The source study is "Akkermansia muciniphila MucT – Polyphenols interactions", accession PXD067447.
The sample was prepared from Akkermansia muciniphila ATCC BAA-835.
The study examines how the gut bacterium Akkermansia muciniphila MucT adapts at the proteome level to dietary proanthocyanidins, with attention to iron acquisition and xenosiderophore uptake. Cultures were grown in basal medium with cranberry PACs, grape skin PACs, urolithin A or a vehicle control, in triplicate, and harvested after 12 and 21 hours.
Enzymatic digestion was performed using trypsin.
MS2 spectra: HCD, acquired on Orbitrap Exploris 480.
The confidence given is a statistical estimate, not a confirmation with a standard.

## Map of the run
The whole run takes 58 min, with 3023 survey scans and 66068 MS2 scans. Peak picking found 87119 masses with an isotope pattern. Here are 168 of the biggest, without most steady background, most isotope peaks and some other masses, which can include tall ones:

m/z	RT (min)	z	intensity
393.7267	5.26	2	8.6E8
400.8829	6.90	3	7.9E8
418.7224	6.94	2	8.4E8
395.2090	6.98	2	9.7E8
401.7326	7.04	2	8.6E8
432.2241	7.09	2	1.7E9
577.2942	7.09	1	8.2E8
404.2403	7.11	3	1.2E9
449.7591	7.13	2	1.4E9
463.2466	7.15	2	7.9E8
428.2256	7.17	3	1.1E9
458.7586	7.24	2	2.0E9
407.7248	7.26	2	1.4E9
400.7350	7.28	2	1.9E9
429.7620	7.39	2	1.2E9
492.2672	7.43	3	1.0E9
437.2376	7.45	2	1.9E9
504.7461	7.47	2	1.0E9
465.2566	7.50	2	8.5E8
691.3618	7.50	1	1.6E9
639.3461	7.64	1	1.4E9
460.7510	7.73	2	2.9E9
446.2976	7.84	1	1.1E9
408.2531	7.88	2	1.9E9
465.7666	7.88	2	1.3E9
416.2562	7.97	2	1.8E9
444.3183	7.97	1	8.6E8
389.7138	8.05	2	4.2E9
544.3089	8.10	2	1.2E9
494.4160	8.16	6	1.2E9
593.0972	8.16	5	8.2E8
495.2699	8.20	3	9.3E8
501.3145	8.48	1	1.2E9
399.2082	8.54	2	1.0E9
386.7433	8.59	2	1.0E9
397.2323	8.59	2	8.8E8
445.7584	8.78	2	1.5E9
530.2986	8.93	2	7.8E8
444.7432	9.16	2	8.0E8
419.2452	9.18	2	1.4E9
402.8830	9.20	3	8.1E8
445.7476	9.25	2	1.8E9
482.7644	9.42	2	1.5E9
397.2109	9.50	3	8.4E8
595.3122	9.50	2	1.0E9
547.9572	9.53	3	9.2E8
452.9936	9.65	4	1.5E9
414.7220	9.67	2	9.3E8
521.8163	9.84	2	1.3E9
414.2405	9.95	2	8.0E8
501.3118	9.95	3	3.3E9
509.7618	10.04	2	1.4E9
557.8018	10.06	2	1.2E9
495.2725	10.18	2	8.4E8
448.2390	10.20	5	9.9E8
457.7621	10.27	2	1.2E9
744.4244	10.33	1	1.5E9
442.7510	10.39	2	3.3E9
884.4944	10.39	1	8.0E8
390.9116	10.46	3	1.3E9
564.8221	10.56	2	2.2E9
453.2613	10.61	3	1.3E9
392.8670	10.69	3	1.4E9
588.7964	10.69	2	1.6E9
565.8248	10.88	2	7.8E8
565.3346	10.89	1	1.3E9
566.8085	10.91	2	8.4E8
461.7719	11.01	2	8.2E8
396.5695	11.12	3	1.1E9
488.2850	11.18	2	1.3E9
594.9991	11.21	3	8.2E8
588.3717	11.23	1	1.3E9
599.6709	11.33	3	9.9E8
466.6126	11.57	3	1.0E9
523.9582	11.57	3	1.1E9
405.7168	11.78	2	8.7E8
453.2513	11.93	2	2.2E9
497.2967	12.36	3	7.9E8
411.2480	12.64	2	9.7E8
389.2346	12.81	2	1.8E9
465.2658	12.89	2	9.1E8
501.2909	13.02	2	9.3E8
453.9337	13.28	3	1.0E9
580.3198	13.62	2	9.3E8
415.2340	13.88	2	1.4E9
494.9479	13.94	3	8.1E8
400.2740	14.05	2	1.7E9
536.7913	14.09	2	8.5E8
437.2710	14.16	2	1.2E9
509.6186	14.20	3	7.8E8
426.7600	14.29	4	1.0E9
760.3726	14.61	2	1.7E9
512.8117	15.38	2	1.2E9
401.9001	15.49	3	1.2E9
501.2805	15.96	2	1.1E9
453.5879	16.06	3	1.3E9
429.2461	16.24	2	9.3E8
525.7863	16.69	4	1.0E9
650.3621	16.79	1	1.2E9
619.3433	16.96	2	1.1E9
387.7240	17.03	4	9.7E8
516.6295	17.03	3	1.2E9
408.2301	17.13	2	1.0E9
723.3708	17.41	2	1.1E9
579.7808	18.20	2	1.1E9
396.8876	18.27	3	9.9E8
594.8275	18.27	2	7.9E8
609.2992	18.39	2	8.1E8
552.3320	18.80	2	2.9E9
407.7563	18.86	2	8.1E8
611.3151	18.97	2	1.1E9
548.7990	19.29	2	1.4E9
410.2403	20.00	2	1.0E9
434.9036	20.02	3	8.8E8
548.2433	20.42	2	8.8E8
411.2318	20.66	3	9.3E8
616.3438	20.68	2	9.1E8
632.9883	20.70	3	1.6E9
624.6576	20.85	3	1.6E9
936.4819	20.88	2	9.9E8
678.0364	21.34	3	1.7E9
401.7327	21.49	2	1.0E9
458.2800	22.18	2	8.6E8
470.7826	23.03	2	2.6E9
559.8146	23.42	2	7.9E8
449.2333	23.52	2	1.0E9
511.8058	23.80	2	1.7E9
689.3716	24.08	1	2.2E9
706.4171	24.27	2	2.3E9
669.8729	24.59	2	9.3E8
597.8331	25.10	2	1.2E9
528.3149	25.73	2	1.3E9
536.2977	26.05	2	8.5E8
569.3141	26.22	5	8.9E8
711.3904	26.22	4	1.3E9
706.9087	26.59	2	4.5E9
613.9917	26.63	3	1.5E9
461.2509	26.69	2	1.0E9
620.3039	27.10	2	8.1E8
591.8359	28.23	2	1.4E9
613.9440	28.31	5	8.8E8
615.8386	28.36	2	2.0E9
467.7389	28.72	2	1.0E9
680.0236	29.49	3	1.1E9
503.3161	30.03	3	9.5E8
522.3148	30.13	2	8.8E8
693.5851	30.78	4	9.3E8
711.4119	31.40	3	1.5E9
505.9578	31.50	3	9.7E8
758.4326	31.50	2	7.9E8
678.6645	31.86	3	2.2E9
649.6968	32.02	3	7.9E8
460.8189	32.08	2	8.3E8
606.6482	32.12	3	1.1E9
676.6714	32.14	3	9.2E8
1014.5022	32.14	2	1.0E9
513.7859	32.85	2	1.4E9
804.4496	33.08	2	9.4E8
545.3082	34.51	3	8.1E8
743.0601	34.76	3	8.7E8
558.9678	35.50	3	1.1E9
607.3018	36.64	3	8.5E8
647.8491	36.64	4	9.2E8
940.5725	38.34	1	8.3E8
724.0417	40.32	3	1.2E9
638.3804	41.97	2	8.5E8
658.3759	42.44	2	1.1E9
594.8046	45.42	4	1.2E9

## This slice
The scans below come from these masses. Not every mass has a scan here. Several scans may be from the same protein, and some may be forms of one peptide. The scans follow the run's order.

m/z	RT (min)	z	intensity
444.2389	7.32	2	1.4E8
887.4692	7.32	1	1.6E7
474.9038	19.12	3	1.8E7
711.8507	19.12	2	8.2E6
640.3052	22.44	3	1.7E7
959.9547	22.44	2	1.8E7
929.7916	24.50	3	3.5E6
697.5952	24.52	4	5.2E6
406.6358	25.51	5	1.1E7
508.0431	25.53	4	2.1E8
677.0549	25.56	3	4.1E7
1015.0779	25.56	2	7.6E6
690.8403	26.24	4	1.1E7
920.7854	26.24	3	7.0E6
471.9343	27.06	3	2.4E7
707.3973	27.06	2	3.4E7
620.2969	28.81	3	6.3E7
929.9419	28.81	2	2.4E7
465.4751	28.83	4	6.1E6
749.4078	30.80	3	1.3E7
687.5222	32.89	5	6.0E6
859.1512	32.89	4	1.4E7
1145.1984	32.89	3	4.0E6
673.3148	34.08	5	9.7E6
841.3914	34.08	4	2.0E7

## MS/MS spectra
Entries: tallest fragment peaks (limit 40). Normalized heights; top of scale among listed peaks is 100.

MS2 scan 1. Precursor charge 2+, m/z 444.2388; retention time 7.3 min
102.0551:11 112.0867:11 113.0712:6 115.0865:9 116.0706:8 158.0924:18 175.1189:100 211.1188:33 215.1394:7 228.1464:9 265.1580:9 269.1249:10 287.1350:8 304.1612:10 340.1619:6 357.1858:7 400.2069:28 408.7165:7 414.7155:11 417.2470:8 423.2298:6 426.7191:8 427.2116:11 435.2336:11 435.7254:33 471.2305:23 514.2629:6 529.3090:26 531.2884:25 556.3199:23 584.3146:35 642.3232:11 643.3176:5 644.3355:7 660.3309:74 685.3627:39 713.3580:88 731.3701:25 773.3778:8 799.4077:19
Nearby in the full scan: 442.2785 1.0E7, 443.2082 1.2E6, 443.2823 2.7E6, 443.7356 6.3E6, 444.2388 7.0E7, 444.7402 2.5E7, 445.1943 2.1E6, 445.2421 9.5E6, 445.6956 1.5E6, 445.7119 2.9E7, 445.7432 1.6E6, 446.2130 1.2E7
ID: ARENLER, probability 0.99
From: DUF1015 domain-containing protein (Amuc_0704, B2UQ06)
Peak annotations:
102.0551 11 Imm-E
112.0867 11 Imm-R-17
113.0712 6 none
115.0865 9 none
116.0706 8 none
158.0924 18 y1-17
175.1189 100 y1
211.1188 33 b2-17
215.1394 7 none
228.1464 9 b2
265.1580 9 none
269.1249 10 none
287.1350 8 y2-17
304.1612 10 y2
340.1619 6 b3-17
357.1858 7 b3
400.2069 28 y6-17^2+
408.7165 7 y6^2+
414.7155 11 none
417.2470 8 y3
423.2298 6 none
426.7191 8 none
427.2116 11 none
435.2336 11 precursor-18^2+
435.7254 33 precursor-17^2+
471.2305 23 b4
514.2629 6 y4-17
529.3090 26 none
531.2884 25 y4
556.3199 23 a5
584.3146 35 b5
642.3232 11 y5-18
643.3176 5 none
644.3355 7 none
660.3309 74 y5
685.3627 39 a6
713.3580 88 b6
731.3701 25 none
773.3778 8 none
799.4077 19 y6-17

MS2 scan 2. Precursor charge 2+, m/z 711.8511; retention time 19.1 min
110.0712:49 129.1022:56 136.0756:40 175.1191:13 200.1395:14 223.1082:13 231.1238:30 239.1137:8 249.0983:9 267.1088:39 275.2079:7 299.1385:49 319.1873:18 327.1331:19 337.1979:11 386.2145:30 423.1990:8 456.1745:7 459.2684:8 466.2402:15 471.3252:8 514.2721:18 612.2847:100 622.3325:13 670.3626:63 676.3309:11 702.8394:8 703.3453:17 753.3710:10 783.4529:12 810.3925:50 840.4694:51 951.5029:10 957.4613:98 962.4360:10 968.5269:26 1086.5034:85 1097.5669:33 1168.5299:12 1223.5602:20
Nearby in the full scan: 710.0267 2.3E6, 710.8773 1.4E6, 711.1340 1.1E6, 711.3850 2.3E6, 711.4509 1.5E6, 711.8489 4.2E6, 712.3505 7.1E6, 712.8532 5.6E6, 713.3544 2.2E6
ID: AKHEFGMYLNGR, probability 0.99
From: DUF1015 domain-containing protein (Amuc_0704, B2UQ06)
Peak annotations:
110.0712 49 Imm-H
129.1022 56 none
136.0756 40 Imm-Y
175.1191 13 y1
200.1395 14 b2
223.1082 13 none
231.1238 30 none
239.1137 8 int(HE-28)
249.0983 9 int(HE-18)
267.1088 39 int(HE)
275.2079 7 none
299.1385 49 none
319.1873 18 b3-18
327.1331 19 none
337.1979 11 b3
386.2145 30 none
423.1990 8 none
456.1745 7 none
459.2684 8 y4
466.2402 15 b4
471.3252 8 none
514.2721 18 none
612.2847 100 y10^2+
622.3325 13 y5
670.3626 63 none
676.3309 11 y11^2+
702.8394 8 precursor-18^2+
703.3453 17 none
753.3710 10 y6
783.4529 12 none
810.3925 50 y7
840.4694 51 none
951.5029 10 none
957.4613 98 y8
962.4360 10 none
968.5269 26 none
1086.5034 85 y9
1097.5669 33 none
1168.5299 12 none
1223.5602 20 y10

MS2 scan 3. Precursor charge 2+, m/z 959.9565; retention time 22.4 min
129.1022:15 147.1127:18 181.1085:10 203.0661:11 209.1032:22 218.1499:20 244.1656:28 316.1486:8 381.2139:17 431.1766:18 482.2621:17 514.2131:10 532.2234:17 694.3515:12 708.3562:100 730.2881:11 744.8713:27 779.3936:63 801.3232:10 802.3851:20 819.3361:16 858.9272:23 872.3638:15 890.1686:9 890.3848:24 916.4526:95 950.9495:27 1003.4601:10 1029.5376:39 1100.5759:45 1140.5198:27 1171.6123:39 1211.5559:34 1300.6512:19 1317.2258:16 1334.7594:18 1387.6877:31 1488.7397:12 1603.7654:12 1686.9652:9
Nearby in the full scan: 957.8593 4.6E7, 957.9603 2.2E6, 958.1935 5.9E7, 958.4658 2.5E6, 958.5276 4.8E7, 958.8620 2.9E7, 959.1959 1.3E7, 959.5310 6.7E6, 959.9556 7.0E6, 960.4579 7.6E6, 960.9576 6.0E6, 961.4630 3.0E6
ID: SDIDTSEAAIHAPETYAK, probability 0.99
From: DUF1015 domain-containing protein (Amuc_0704, B2UQ06)
Peak annotations:
129.1022 15 y1-18
147.1127 18 y1
181.1085 10 int(HA-28)
203.0661 11 b2
209.1032 22 int(HA)
218.1499 20 y2
244.1656 28 none
316.1486 8 b3
381.2139 17 y3
431.1766 18 b4
482.2621 17 y4
514.2131 10 b5-18
532.2234 17 b5
694.3515 12 y13^2+
708.3562 100 y6
730.2881 11 b7-18
744.8713 27 y14^2+
779.3936 63 y7
801.3232 10 b8-18
802.3851 20 y15^2+
819.3361 16 b8
858.9272 23 y16^2+
872.3638 15 b9-18
890.1686 9 none
890.3848 24 none
916.4526 95 y8
950.9495 27 precursor-18^2+
1003.4601 10 b10
1029.5376 39 y9
1100.5759 45 y10
1140.5198 27 b11
1171.6123 39 y11
1211.5559 34 b12
1300.6512 19 y12
1317.2258 16 none
1334.7594 18 none
1387.6877 31 y13
1488.7397 12 y14
1603.7654 12 y15
1686.9652 9 none

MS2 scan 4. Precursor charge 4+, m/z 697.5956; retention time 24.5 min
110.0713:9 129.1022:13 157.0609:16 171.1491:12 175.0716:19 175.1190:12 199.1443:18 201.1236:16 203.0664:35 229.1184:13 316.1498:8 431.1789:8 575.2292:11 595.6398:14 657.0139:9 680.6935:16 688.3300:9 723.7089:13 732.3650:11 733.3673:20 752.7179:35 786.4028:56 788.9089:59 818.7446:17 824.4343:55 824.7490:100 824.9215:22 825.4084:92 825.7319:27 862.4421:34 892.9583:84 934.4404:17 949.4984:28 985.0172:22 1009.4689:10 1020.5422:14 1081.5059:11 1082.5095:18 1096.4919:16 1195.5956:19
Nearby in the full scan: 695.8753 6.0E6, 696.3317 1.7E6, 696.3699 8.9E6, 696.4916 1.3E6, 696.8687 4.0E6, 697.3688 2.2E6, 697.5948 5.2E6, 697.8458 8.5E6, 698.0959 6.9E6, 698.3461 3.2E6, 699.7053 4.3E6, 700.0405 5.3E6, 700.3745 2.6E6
Compared with scan 3, the neutral mass is about 868.45 Da heavier. The peaks in common include scan 3's b2, b3 and b4.
ID: SDIDTSEAAIHAPETYAKARENLER, probability 0.99
From: DUF1015 domain-containing protein (Amuc_0704, B2UQ06)
Peak annotations:
110.0713 9 Imm-H
129.1022 13 none
157.0609 16 none
171.1491 12 none
175.0716 19 a2
175.1190 12 y1
199.1443 18 none
201.1236 16 int(DI-28)
203.0664 35 b2
229.1184 13 int(DI)
316.1498 8 b3
431.1789 8 b4
575.2292 11 none
595.6398 14 y15^3+
657.0139 9 y17^3+
680.6935 16 y18^3+
688.3300 9 none
723.7089 13 y19^3+
732.3650 11 none
733.3673 20 none
752.7179 35 y20^3+
786.4028 56 y21^3+
788.9089 59 y13^2+
818.7446 17 none
824.4343 55 y14^2+
824.7490 100 y22^3+
824.9215 22 none
825.4084 92 none
825.7319 27 none
862.4421 34 y23^3+
892.9583 84 y15^2+
934.4404 17 none
949.4984 28 y16^2+
985.0172 22 y17^2+
1009.4689 10 none
1020.5422 14 y18^2+
1081.5059 11 none
1082.5095 18 none
1096.4919 16 none
1195.5956 19 none

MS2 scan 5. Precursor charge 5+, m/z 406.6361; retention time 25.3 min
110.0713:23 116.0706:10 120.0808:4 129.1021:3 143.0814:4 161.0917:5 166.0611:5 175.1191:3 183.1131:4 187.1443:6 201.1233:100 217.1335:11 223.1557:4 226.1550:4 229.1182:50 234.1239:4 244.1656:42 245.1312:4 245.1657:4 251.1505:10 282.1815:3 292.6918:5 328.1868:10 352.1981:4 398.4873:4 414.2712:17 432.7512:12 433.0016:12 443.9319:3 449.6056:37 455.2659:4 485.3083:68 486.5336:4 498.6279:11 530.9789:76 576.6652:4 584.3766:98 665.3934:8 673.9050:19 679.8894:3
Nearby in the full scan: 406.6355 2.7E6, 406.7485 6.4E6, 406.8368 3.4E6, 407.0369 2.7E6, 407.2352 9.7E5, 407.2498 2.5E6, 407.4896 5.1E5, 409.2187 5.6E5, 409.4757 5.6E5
ID: STLHPFPALRPPRELAAR, probability 0.90
From: DUF1015 domain-containing protein (Amuc_0704, B2UQ06)
Peak annotations:
110.0713 23 Imm-H
116.0706 10 none
120.0808 4 Imm-F
129.1021 3 none
143.0814 4 none
161.0917 5 a2
166.0611 5 none
175.1191 3 y1
183.1131 4 none
187.1443 6 none
201.1233 100 none
217.1335 11 none
223.1557 4 none
226.1550 4 none
229.1182 50 none
234.1239 4 none
244.1656 42 none
245.1312 4 none
245.1657 4 none
251.1505 10 none
282.1815 3 int(PAL)
292.6918 5 none
328.1868 10 none
352.1981 4 int(TLH)
398.4873 4 none
414.2712 17 none
432.7512 12 none
433.0016 12 none
443.9319 3 none
449.6056 37 y12^3+
455.2659 4 y8^2+
485.3083 68 none
486.5336 4 none
498.6279 11 y13^3+
530.9789 76 y14^3+
576.6652 4 y15^3+
584.3766 98 none
665.3934 8 y12-17^2+
673.9050 19 y12^2+
679.8894 3 none
Further peaks fit a co-eluting peptide: DLVAGLPK [z=2] - b2 at 229.1182, y2 at 244.1656, b3 at 328.1868, y4 at 414.2712, y5 at 485.3083, y6 at 584.3766

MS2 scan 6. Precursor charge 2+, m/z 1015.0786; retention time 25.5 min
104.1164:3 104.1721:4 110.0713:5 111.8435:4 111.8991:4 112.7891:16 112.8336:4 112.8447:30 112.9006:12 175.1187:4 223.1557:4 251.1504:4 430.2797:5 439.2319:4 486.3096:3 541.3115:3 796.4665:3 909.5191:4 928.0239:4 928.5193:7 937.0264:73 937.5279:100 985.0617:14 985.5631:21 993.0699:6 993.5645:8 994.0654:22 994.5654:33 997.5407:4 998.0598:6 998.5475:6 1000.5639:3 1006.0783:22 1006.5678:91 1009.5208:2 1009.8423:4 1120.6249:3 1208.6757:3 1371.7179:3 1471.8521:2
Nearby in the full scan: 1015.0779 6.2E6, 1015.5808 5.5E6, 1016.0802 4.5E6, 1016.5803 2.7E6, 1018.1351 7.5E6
ID: STLHPFPALRPPRELAAR, probability 0.60
From: DUF1015 domain-containing protein (Amuc_0704, B2UQ06), if the peptide is right
Peak annotations:
104.1164 3 none
104.1721 4 none
110.0713 5 Imm-H
111.8435 4 none
111.8991 4 none
112.7891 16 none
112.8336 4 none
112.8447 30 none
112.9006 12 none
175.1187 4 y1
223.1557 4 none
251.1504 4 none
430.2797 5 y4
439.2319 4 b4
486.3096 3 none
541.3115 3 y5-18
796.4665 3 none
909.5191 4 y8
928.0239 4 b17^2+
928.5193 7 b17^2+ iso1
937.0264 73 none
937.5279 100 none
985.0617 14 none
985.5631 21 none
993.0699 6 none
993.5645 8 none
994.0654 22 none
994.5654 33 none
997.5407 4 none
998.0598 6 none
998.5475 6 none
1000.5639 3 none
1006.0783 22 precursor-18^2+
1006.5678 91 precursor-17^2+
1009.5208 2 none
1009.8423 4 none
1120.6249 3 b10
1208.6757 3 none
1371.7179 3 none
1471.8521 2 none

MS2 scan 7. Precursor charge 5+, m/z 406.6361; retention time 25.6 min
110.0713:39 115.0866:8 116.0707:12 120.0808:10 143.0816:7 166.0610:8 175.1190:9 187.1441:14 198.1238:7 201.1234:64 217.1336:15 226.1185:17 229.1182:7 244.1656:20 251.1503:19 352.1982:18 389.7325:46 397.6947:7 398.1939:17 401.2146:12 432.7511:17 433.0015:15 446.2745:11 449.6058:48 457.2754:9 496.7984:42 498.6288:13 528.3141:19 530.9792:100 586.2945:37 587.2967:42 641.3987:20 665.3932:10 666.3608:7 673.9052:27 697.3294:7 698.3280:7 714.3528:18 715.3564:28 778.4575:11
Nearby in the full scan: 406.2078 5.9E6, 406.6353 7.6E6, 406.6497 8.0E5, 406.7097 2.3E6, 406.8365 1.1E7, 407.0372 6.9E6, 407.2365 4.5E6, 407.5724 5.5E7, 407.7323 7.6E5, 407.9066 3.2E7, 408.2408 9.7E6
Same precursor as scan 5 and at about the same time. Recurring here: that scan's y1, y12^2+, y12^3+, y13^3+ and y14^3+.
ID: STLHPFPALRPPRELAAR, probability 0.60
From: DUF1015 domain-containing protein (Amuc_0704, B2UQ06), if the peptide is right
Peak annotations:
110.0713 39 Imm-H
115.0866 8 none
116.0707 12 none
120.0808 10 Imm-F
143.0816 7 none
166.0610 8 none
175.1190 9 y1
187.1441 14 none
198.1238 7 none
201.1234 64 none
217.1336 15 none
226.1185 17 none
229.1182 7 none
244.1656 20 none
251.1503 19 none
352.1982 18 int(TLH)
389.7325 46 none
397.6947 7 none
398.1939 17 none
401.2146 12 none
432.7511 17 none
433.0015 15 none
446.2745 11 none
449.6058 48 y12^3+
457.2754 9 none
496.7984 42 none
498.6288 13 y13^3+
528.3141 19 none
530.9792 100 y14^3+
586.2945 37 none
587.2967 42 none
641.3987 20 none
665.3932 10 y12-17^2+
666.3608 7 none
673.9052 27 y12^2+
697.3294 7 none
698.3280 7 none
714.3528 18 none
715.3564 28 none
778.4575 11 none
Further peaks fit a co-eluting peptide: DLTLHIAAAAPK [z=3] - b2 at 229.1182, y2 at 244.1656, y5 at 457.2754, y6 at 528.3141, y7 at 641.3987, y8 at 778.4575

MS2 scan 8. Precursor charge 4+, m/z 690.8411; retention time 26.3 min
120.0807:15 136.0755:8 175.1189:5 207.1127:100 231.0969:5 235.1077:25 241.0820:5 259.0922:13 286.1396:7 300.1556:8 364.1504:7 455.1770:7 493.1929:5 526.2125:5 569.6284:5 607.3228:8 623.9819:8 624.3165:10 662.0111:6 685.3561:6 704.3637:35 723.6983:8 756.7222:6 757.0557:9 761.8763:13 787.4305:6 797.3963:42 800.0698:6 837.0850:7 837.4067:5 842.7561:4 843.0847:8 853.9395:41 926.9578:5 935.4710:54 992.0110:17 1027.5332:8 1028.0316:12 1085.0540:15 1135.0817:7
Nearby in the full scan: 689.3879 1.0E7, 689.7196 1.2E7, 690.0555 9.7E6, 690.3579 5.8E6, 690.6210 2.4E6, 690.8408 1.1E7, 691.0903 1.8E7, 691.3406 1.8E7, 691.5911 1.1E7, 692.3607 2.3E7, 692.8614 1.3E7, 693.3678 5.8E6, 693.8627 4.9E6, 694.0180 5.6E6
ID: SFEEVDALYIADGHHRTASSAAVSAR, probability 0.99
From: DUF1015 domain-containing protein (Amuc_0704, B2UQ06)
Peak annotations:
120.0807 15 Imm-F
136.0755 8 Imm-Y
175.1189 5 y1
207.1127 100 a2
231.0969 5 int(EE-28)
235.1077 25 b2
241.0820 5 int(EE-18)
259.0922 13 int(EE)
286.1396 7 int(VDA)
300.1556 8 int(DAL)
364.1504 7 b3
455.1770 7 none
493.1929 5 b4
526.2125 5 none
569.6284 5 y17^3+
607.3228 8 y12^2+
623.9819 8 y18^3+
624.3165 10 y18^3+ iso1
662.0111 6 none
685.3561 6 y20^3+
704.3637 35 y14^2+
723.6983 8 y21^3+
756.7222 6 y22^3+
757.0557 9 y22^3+ iso1
761.8763 13 y15^2+
787.4305 6 none
797.3963 42 y16^2+
800.0698 6 none
837.0850 7 none
837.4067 5 none
842.7561 4 y24^3+
843.0847 8 y24^3+ iso1
853.9395 41 y17^2+
926.9578 5 y18-17^2+
935.4710 54 y18^2+
992.0110 17 y19^2+
1027.5332 8 y20^2+
1028.0316 12 y20^2+ iso1
1085.0540 15 y21^2+
1135.0817 7 none

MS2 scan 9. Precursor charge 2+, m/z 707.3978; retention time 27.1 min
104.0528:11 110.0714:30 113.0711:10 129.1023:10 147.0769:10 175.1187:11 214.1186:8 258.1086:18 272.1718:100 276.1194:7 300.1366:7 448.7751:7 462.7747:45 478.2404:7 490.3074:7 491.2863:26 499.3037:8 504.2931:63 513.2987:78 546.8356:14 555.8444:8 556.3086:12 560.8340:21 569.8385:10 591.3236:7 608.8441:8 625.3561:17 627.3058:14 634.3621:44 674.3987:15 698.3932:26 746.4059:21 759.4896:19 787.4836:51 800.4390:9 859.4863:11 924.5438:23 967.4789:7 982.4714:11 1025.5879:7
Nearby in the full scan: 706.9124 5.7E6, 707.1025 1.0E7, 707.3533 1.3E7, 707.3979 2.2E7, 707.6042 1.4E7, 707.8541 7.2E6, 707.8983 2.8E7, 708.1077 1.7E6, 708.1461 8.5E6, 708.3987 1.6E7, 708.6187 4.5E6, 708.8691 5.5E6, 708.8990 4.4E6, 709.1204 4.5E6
ID: LRSGLFIHTIEQ, probability 0.99
From: DUF1015 domain-containing protein (Amuc_0704, B2UQ06)
Peak annotations:
104.0528 11 none
110.0714 30 Imm-H
113.0711 10 none
129.1023 10 none
147.0769 10 y1
175.1187 11 none
214.1186 8 none
258.1086 18 y2-18
272.1718 100 none
276.1194 7 y2
300.1366 7 none
448.7751 7 none
462.7747 45 b8^2+
478.2404 7 none
490.3074 7 none
491.2863 26 none
499.3037 8 none
504.2931 63 b9-18^2+
513.2987 78 b9^2+
546.8356 14 none
555.8444 8 none
556.3086 12 none
560.8340 21 b10-18^2+
569.8385 10 b10^2+
591.3236 7 none
608.8441 8 none
625.3561 17 b11-18^2+
627.3058 14 y5
634.3621 44 b11^2+
674.3987 15 b6
698.3932 26 precursor-18^2+
746.4059 21 none
759.4896 19 a7
787.4836 51 b7
800.4390 9 none
859.4863 11 none
924.5438 23 b8
967.4789 7 none
982.4714 11 none
1025.5879 7 b9

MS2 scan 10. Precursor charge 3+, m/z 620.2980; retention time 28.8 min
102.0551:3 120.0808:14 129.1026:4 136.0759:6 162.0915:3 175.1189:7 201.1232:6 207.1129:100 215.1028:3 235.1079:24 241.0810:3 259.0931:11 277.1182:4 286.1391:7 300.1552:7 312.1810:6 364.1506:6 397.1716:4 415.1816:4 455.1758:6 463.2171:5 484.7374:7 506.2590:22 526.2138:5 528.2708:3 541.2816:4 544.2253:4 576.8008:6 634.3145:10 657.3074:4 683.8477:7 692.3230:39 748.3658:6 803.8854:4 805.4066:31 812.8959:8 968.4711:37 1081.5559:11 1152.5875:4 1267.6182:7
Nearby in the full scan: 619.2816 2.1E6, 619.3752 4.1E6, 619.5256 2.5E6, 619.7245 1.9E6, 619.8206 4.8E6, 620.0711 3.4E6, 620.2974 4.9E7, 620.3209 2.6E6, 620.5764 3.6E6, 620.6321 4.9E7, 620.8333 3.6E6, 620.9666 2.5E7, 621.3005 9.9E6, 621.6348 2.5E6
Relative to scan 8, the neutral mass is about 901.46 Da lighter. Shared peaks include scan 8's b2, b3 and y1. Moved by the same mass, divided by the ion's charge: scan 8's y18^2+ to 484.7374 (y8^2+ here), y19^2+ to 541.2816 (y9^2+ here), y20^2+ to 576.8008 (y10^2+ here), y21^2+ to 634.3145 (y11^2+ here).
ID: SFEEVDALYIADGHHR, probability 0.99
From: DUF1015 domain-containing protein (Amuc_0704, B2UQ06)
Peak annotations:
102.0551 3 Imm-E
120.0808 14 Imm-F
129.1026 4 none
136.0759 6 Imm-Y
162.0915 3 none
175.1189 7 y1
201.1232 6 none
207.1129 100 a2
215.1028 3 int(VD)
235.1079 24 b2
241.0810 3 int(EE-18)
259.0931 11 int(EE)
277.1182 4 int(FE)
286.1391 7 int(VDA)
300.1552 7 int(DAL)
312.1810 6 y2
364.1506 6 b3
397.1716 4 none
415.1816 4 int(EVDA)
455.1758 6 none
463.2171 5 int(DALY)
484.7374 7 y8^2+
506.2590 22 y4
526.2138 5 none
528.2708 3 none
541.2816 4 y9^2+
544.2253 4 none
576.8008 6 y10^2+
634.3145 10 y11^2+
657.3074 4 none
683.8477 7 y12^2+
692.3230 39 y6
748.3658 6 y13^2+
803.8854 4 y14-18^2+
805.4066 31 y7
812.8959 8 y14^2+
968.4711 37 y8
1081.5559 11 y9
1152.5875 4 y10
1267.6182 7 y11

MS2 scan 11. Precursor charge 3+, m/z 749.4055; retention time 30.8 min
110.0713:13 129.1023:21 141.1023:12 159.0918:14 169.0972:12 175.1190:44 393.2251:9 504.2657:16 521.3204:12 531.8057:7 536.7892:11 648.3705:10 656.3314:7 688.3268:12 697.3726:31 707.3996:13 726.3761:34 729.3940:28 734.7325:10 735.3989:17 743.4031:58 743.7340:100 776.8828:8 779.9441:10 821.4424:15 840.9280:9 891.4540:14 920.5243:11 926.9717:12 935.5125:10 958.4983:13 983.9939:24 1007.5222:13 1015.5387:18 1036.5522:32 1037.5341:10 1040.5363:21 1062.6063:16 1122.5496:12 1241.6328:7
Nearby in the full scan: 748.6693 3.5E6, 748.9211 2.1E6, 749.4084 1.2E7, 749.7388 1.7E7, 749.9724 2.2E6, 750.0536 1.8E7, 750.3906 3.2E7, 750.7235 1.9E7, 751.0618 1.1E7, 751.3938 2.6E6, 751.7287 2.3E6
ID: TSDRIDFVGGIRGLGELERR, probability 0.60
From: DUF1015 domain-containing protein (Amuc_0704, B2UQ06), if the peptide is right
Peak annotations:
110.0713 13 none
129.1023 21 none
141.1023 12 none
159.0918 14 none
169.0972 12 none
175.1190 44 y1
393.2251 9 none
504.2657 16 none
521.3204 12 none
531.8057 7 none
536.7892 11 none
648.3705 10 y17^3+
656.3314 7 none
688.3268 12 b6
697.3726 31 none
707.3996 13 none
726.3761 34 none
729.3940 28 none
734.7325 10 none
735.3989 17 b14-18^2+
743.4031 58 precursor-18^3+
743.7340 100 precursor-17^3+
776.8828 8 none
779.9441 10 y14^2+
821.4424 15 none
840.9280 9 none
891.4540 14 none
920.5243 11 none
926.9717 12 none
935.5125 10 none
958.4983 13 b18^2+
983.9939 24 none
1007.5222 13 none
1015.5387 18 none
1036.5522 32 b19^2+
1037.5341 10 none
1040.5363 21 none
1062.6063 16 none
1122.5496 12 none
1241.6328 7 none

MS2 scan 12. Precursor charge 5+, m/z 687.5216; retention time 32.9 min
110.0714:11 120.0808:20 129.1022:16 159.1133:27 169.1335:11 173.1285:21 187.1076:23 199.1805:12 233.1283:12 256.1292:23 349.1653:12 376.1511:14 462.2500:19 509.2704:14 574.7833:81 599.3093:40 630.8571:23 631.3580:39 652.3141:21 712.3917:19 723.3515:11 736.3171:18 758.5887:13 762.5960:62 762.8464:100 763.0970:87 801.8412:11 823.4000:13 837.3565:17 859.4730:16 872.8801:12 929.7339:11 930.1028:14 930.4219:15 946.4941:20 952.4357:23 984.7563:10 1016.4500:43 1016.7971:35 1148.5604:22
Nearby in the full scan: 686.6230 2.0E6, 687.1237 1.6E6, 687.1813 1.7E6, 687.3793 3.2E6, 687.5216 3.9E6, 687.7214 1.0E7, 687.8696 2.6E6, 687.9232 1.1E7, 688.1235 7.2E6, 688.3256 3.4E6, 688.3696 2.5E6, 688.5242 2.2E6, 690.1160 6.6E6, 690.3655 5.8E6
ID: VSSLPYDVMNHREAEEMAAGNDASFLHIC(+71.04)R, probability 0.40
From: DUF1015 domain-containing protein (Amuc_0704, B2UQ06), if the peptide is right
Peak annotations:
110.0714 11 Imm-H
120.0808 20 Imm-F
129.1022 16 none
159.1133 27 a2
169.1335 11 none
173.1285 21 none
187.1076 23 b2
199.1805 12 none
233.1283 12 none
256.1292 23 b3-18
349.1653 12 y2
376.1511 14 int(PYD)
462.2500 19 y3
509.2704 14 y8^2+
574.7833 81 none
599.3093 40 y4
630.8571 23 none
631.3580 39 none
652.3141 21 y11^2+
712.3917 19 y5
723.3515 11 y13^2+
736.3171 18 none
758.5887 13 none
762.5960 62 none
762.8464 100 none
763.0970 87 none
801.8412 11 none
823.4000 13 none
837.3565 17 none
859.4730 16 none
872.8801 12 none
929.7339 11 none
930.1028 14 none
930.4219 15 none
946.4941 20 y7
952.4357 23 none
984.7563 10 none
1016.4500 43 y26^3+
1016.7971 35 none
1148.5604 22 none

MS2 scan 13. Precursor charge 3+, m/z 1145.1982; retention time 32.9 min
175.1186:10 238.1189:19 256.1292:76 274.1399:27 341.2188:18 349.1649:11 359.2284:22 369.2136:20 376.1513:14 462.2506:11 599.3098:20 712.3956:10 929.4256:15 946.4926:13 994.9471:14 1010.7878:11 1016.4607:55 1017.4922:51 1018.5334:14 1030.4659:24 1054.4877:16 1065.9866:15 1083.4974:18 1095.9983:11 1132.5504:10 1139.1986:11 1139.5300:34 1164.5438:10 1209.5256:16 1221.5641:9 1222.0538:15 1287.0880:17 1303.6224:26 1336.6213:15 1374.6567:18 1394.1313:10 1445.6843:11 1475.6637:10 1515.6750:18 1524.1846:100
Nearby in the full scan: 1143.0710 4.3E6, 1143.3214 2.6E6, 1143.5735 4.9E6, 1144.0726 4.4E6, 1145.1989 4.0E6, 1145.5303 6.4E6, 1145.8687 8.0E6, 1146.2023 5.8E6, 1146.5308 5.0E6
ID: VSSLPYDVMNHREAEEMAAGNDASFLHIC(+71.04)R, probability 0.90
From: DUF1015 domain-containing protein (Amuc_0704, B2UQ06)
Peak annotations:
175.1186 10 y1
238.1189 19 none
256.1292 76 b3-18
274.1399 27 b3
341.2188 18 none
349.1649 11 y2
359.2284 22 none
369.2136 20 b4-18
376.1513 14 int(PYD)
462.2506 11 y3
599.3098 20 y4
712.3956 10 y5
929.4256 15 b16^2+
946.4926 13 y7
994.9471 14 b17^2+
1010.7878 11 none
1016.4607 55 none
1017.4922 51 none
1018.5334 14 none
1030.4659 24 b18^2+
1054.4877 16 none
1065.9866 15 b19^2+
1083.4974 18 none
1095.9983 11 y19^2+
1132.5504 10 y9
1139.1986 11 precursor-18^3+
1139.5300 34 precursor-17^3+
1164.5438 10 y20^2+
1209.5256 16 none
1221.5641 9 y21^2+
1222.0538 15 none
1287.0880 17 y22^2+
1303.6224 26 y11
1336.6213 15 y23^2+
1374.6567 18 y12
1394.1313 10 y24^2+
1445.6843 11 y13
1475.6637 10 y25^2+
1515.6750 18 y26-17^2+
1524.1846 100 y26^2+

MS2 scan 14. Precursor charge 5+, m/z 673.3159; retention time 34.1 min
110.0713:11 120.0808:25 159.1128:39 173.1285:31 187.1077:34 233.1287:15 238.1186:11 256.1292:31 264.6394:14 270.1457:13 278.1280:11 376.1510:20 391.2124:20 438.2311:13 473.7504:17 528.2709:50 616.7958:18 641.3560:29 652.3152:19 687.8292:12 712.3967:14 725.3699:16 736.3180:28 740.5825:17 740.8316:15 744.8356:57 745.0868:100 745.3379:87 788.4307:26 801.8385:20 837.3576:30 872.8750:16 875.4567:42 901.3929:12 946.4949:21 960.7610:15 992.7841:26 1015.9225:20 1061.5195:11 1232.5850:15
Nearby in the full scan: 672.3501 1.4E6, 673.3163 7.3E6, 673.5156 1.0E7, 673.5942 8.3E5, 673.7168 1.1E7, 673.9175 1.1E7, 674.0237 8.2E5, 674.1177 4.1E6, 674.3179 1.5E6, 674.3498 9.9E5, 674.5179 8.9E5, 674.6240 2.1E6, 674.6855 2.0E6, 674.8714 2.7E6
Relative to scan 13, the neutral mass is about 71.03 Da lighter. Shifted by that mass: scan 13's y2 to 278.1280, y3 to 391.2124, y4 to 528.2709, y5 to 641.3560, y7 to 875.4567.
ID: VSSLPYDVMNHREAEEMAAGNDASFLHICR, probability 0.90
From: DUF1015 domain-containing protein (Amuc_0704, B2UQ06)
Peak annotations:
110.0713 11 Imm-H
120.0808 25 Imm-F
159.1128 39 a2
173.1285 31 none
187.1077 34 b2
233.1287 15 none
238.1186 11 none
256.1292 31 b3-18
264.6394 14 y4^2+
270.1457 13 none
278.1280 11 y2
376.1510 20 int(PYD)
391.2124 20 y3
438.2311 13 y7^2+
473.7504 17 y8^2+
528.2709 50 y4
616.7958 18 y11^2+
641.3560 29 y5
652.3152 19 y12^2+
687.8292 12 y13^2+
712.3967 14 none
725.3699 16 none
736.3180 28 none
740.5825 17 none
740.8316 15 none
744.8356 57 y14-17^2+
745.0868 100 none
745.3379 87 y14-17^2+ iso1
788.4307 26 y6
801.8385 20 none
837.3576 30 none
872.8750 16 none
875.4567 42 y7
901.3929 12 none
946.4949 21 y8
960.7610 15 none
992.7841 26 y26^3+
1015.9225 20 none
1061.5195 11 y9
1232.5850 15 y11

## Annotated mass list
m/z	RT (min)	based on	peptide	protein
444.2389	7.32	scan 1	ARENLER	DUF1015 domain-containing protein (B2UQ06)
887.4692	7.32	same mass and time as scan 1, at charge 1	ARENLER	DUF1015 domain-containing protein (B2UQ06)
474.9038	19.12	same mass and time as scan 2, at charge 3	AKHEFGMYLNGR	DUF1015 domain-containing protein (B2UQ06)
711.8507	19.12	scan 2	AKHEFGMYLNGR	DUF1015 domain-containing protein (B2UQ06)
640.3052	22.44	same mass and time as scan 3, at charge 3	SDIDTSEAAIHAPETYAK	DUF1015 domain-containing protein (B2UQ06)
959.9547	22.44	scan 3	SDIDTSEAAIHAPETYAK	DUF1015 domain-containing protein (B2UQ06)
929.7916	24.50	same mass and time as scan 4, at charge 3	SDIDTSEAAIHAPETYAKARENLER	DUF1015 domain-containing protein (B2UQ06)
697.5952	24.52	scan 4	SDIDTSEAAIHAPETYAKARENLER	DUF1015 domain-containing protein (B2UQ06)
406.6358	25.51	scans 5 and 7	STLHPFPALRPPRELAAR	DUF1015 domain-containing protein (B2UQ06)
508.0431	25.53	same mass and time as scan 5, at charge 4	STLHPFPALRPPRELAAR	DUF1015 domain-containing protein (B2UQ06)
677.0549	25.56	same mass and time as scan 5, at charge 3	STLHPFPALRPPRELAAR	DUF1015 domain-containing protein (B2UQ06)
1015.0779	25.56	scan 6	STLHPFPALRPPRELAAR (uncertain)	DUF1015 domain-containing protein (B2UQ06), if the peptide is right
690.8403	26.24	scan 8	SFEEVDALYIADGHHRTASSAAVSAR	DUF1015 domain-containing protein (B2UQ06)
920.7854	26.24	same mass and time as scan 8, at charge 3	SFEEVDALYIADGHHRTASSAAVSAR	DUF1015 domain-containing protein (B2UQ06)
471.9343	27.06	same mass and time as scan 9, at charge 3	LRSGLFIHTIEQ	DUF1015 domain-containing protein (B2UQ06)
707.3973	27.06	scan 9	LRSGLFIHTIEQ	DUF1015 domain-containing protein (B2UQ06)
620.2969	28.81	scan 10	SFEEVDALYIADGHHR	DUF1015 domain-containing protein (B2UQ06)
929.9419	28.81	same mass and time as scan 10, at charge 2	SFEEVDALYIADGHHR	DUF1015 domain-containing protein (B2UQ06)
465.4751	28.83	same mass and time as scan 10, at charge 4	SFEEVDALYIADGHHR	DUF1015 domain-containing protein (B2UQ06)
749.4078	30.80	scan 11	TSDRIDFVGGIRGLGELERR (uncertain)	DUF1015 domain-containing protein (B2UQ06), if the peptide is right
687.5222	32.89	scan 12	VSSLPYDVMNHREAEEMAAGNDASFLHIC(+71.04)R (only a guess)	DUF1015 domain-containing protein (B2UQ06), if the peptide is right
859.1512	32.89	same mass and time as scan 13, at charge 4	VSSLPYDVMNHREAEEMAAGNDASFLHIC(+71.04)R	DUF1015 domain-containing protein (B2UQ06)
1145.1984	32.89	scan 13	VSSLPYDVMNHREAEEMAAGNDASFLHIC(+71.04)R	DUF1015 domain-containing protein (B2UQ06)
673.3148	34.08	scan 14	VSSLPYDVMNHREAEEMAAGNDASFLHICR	DUF1015 domain-containing protein (B2UQ06)
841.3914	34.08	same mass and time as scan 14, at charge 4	VSSLPYDVMNHREAEEMAAGNDASFLHICR	DUF1015 domain-containing protein (B2UQ06)

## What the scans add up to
- Scans 1, 2, 3, 4, 5, 8, 9, 10, 13 and 14: 9 peptides of DUF1015 domain-containing protein (Amuc_0704, B2UQ06). These scans cover residues 2-74, 198-223, 295-306 and 406-417 of its 417 residues. Scans 6, 7, 11 and 12 may belong here too.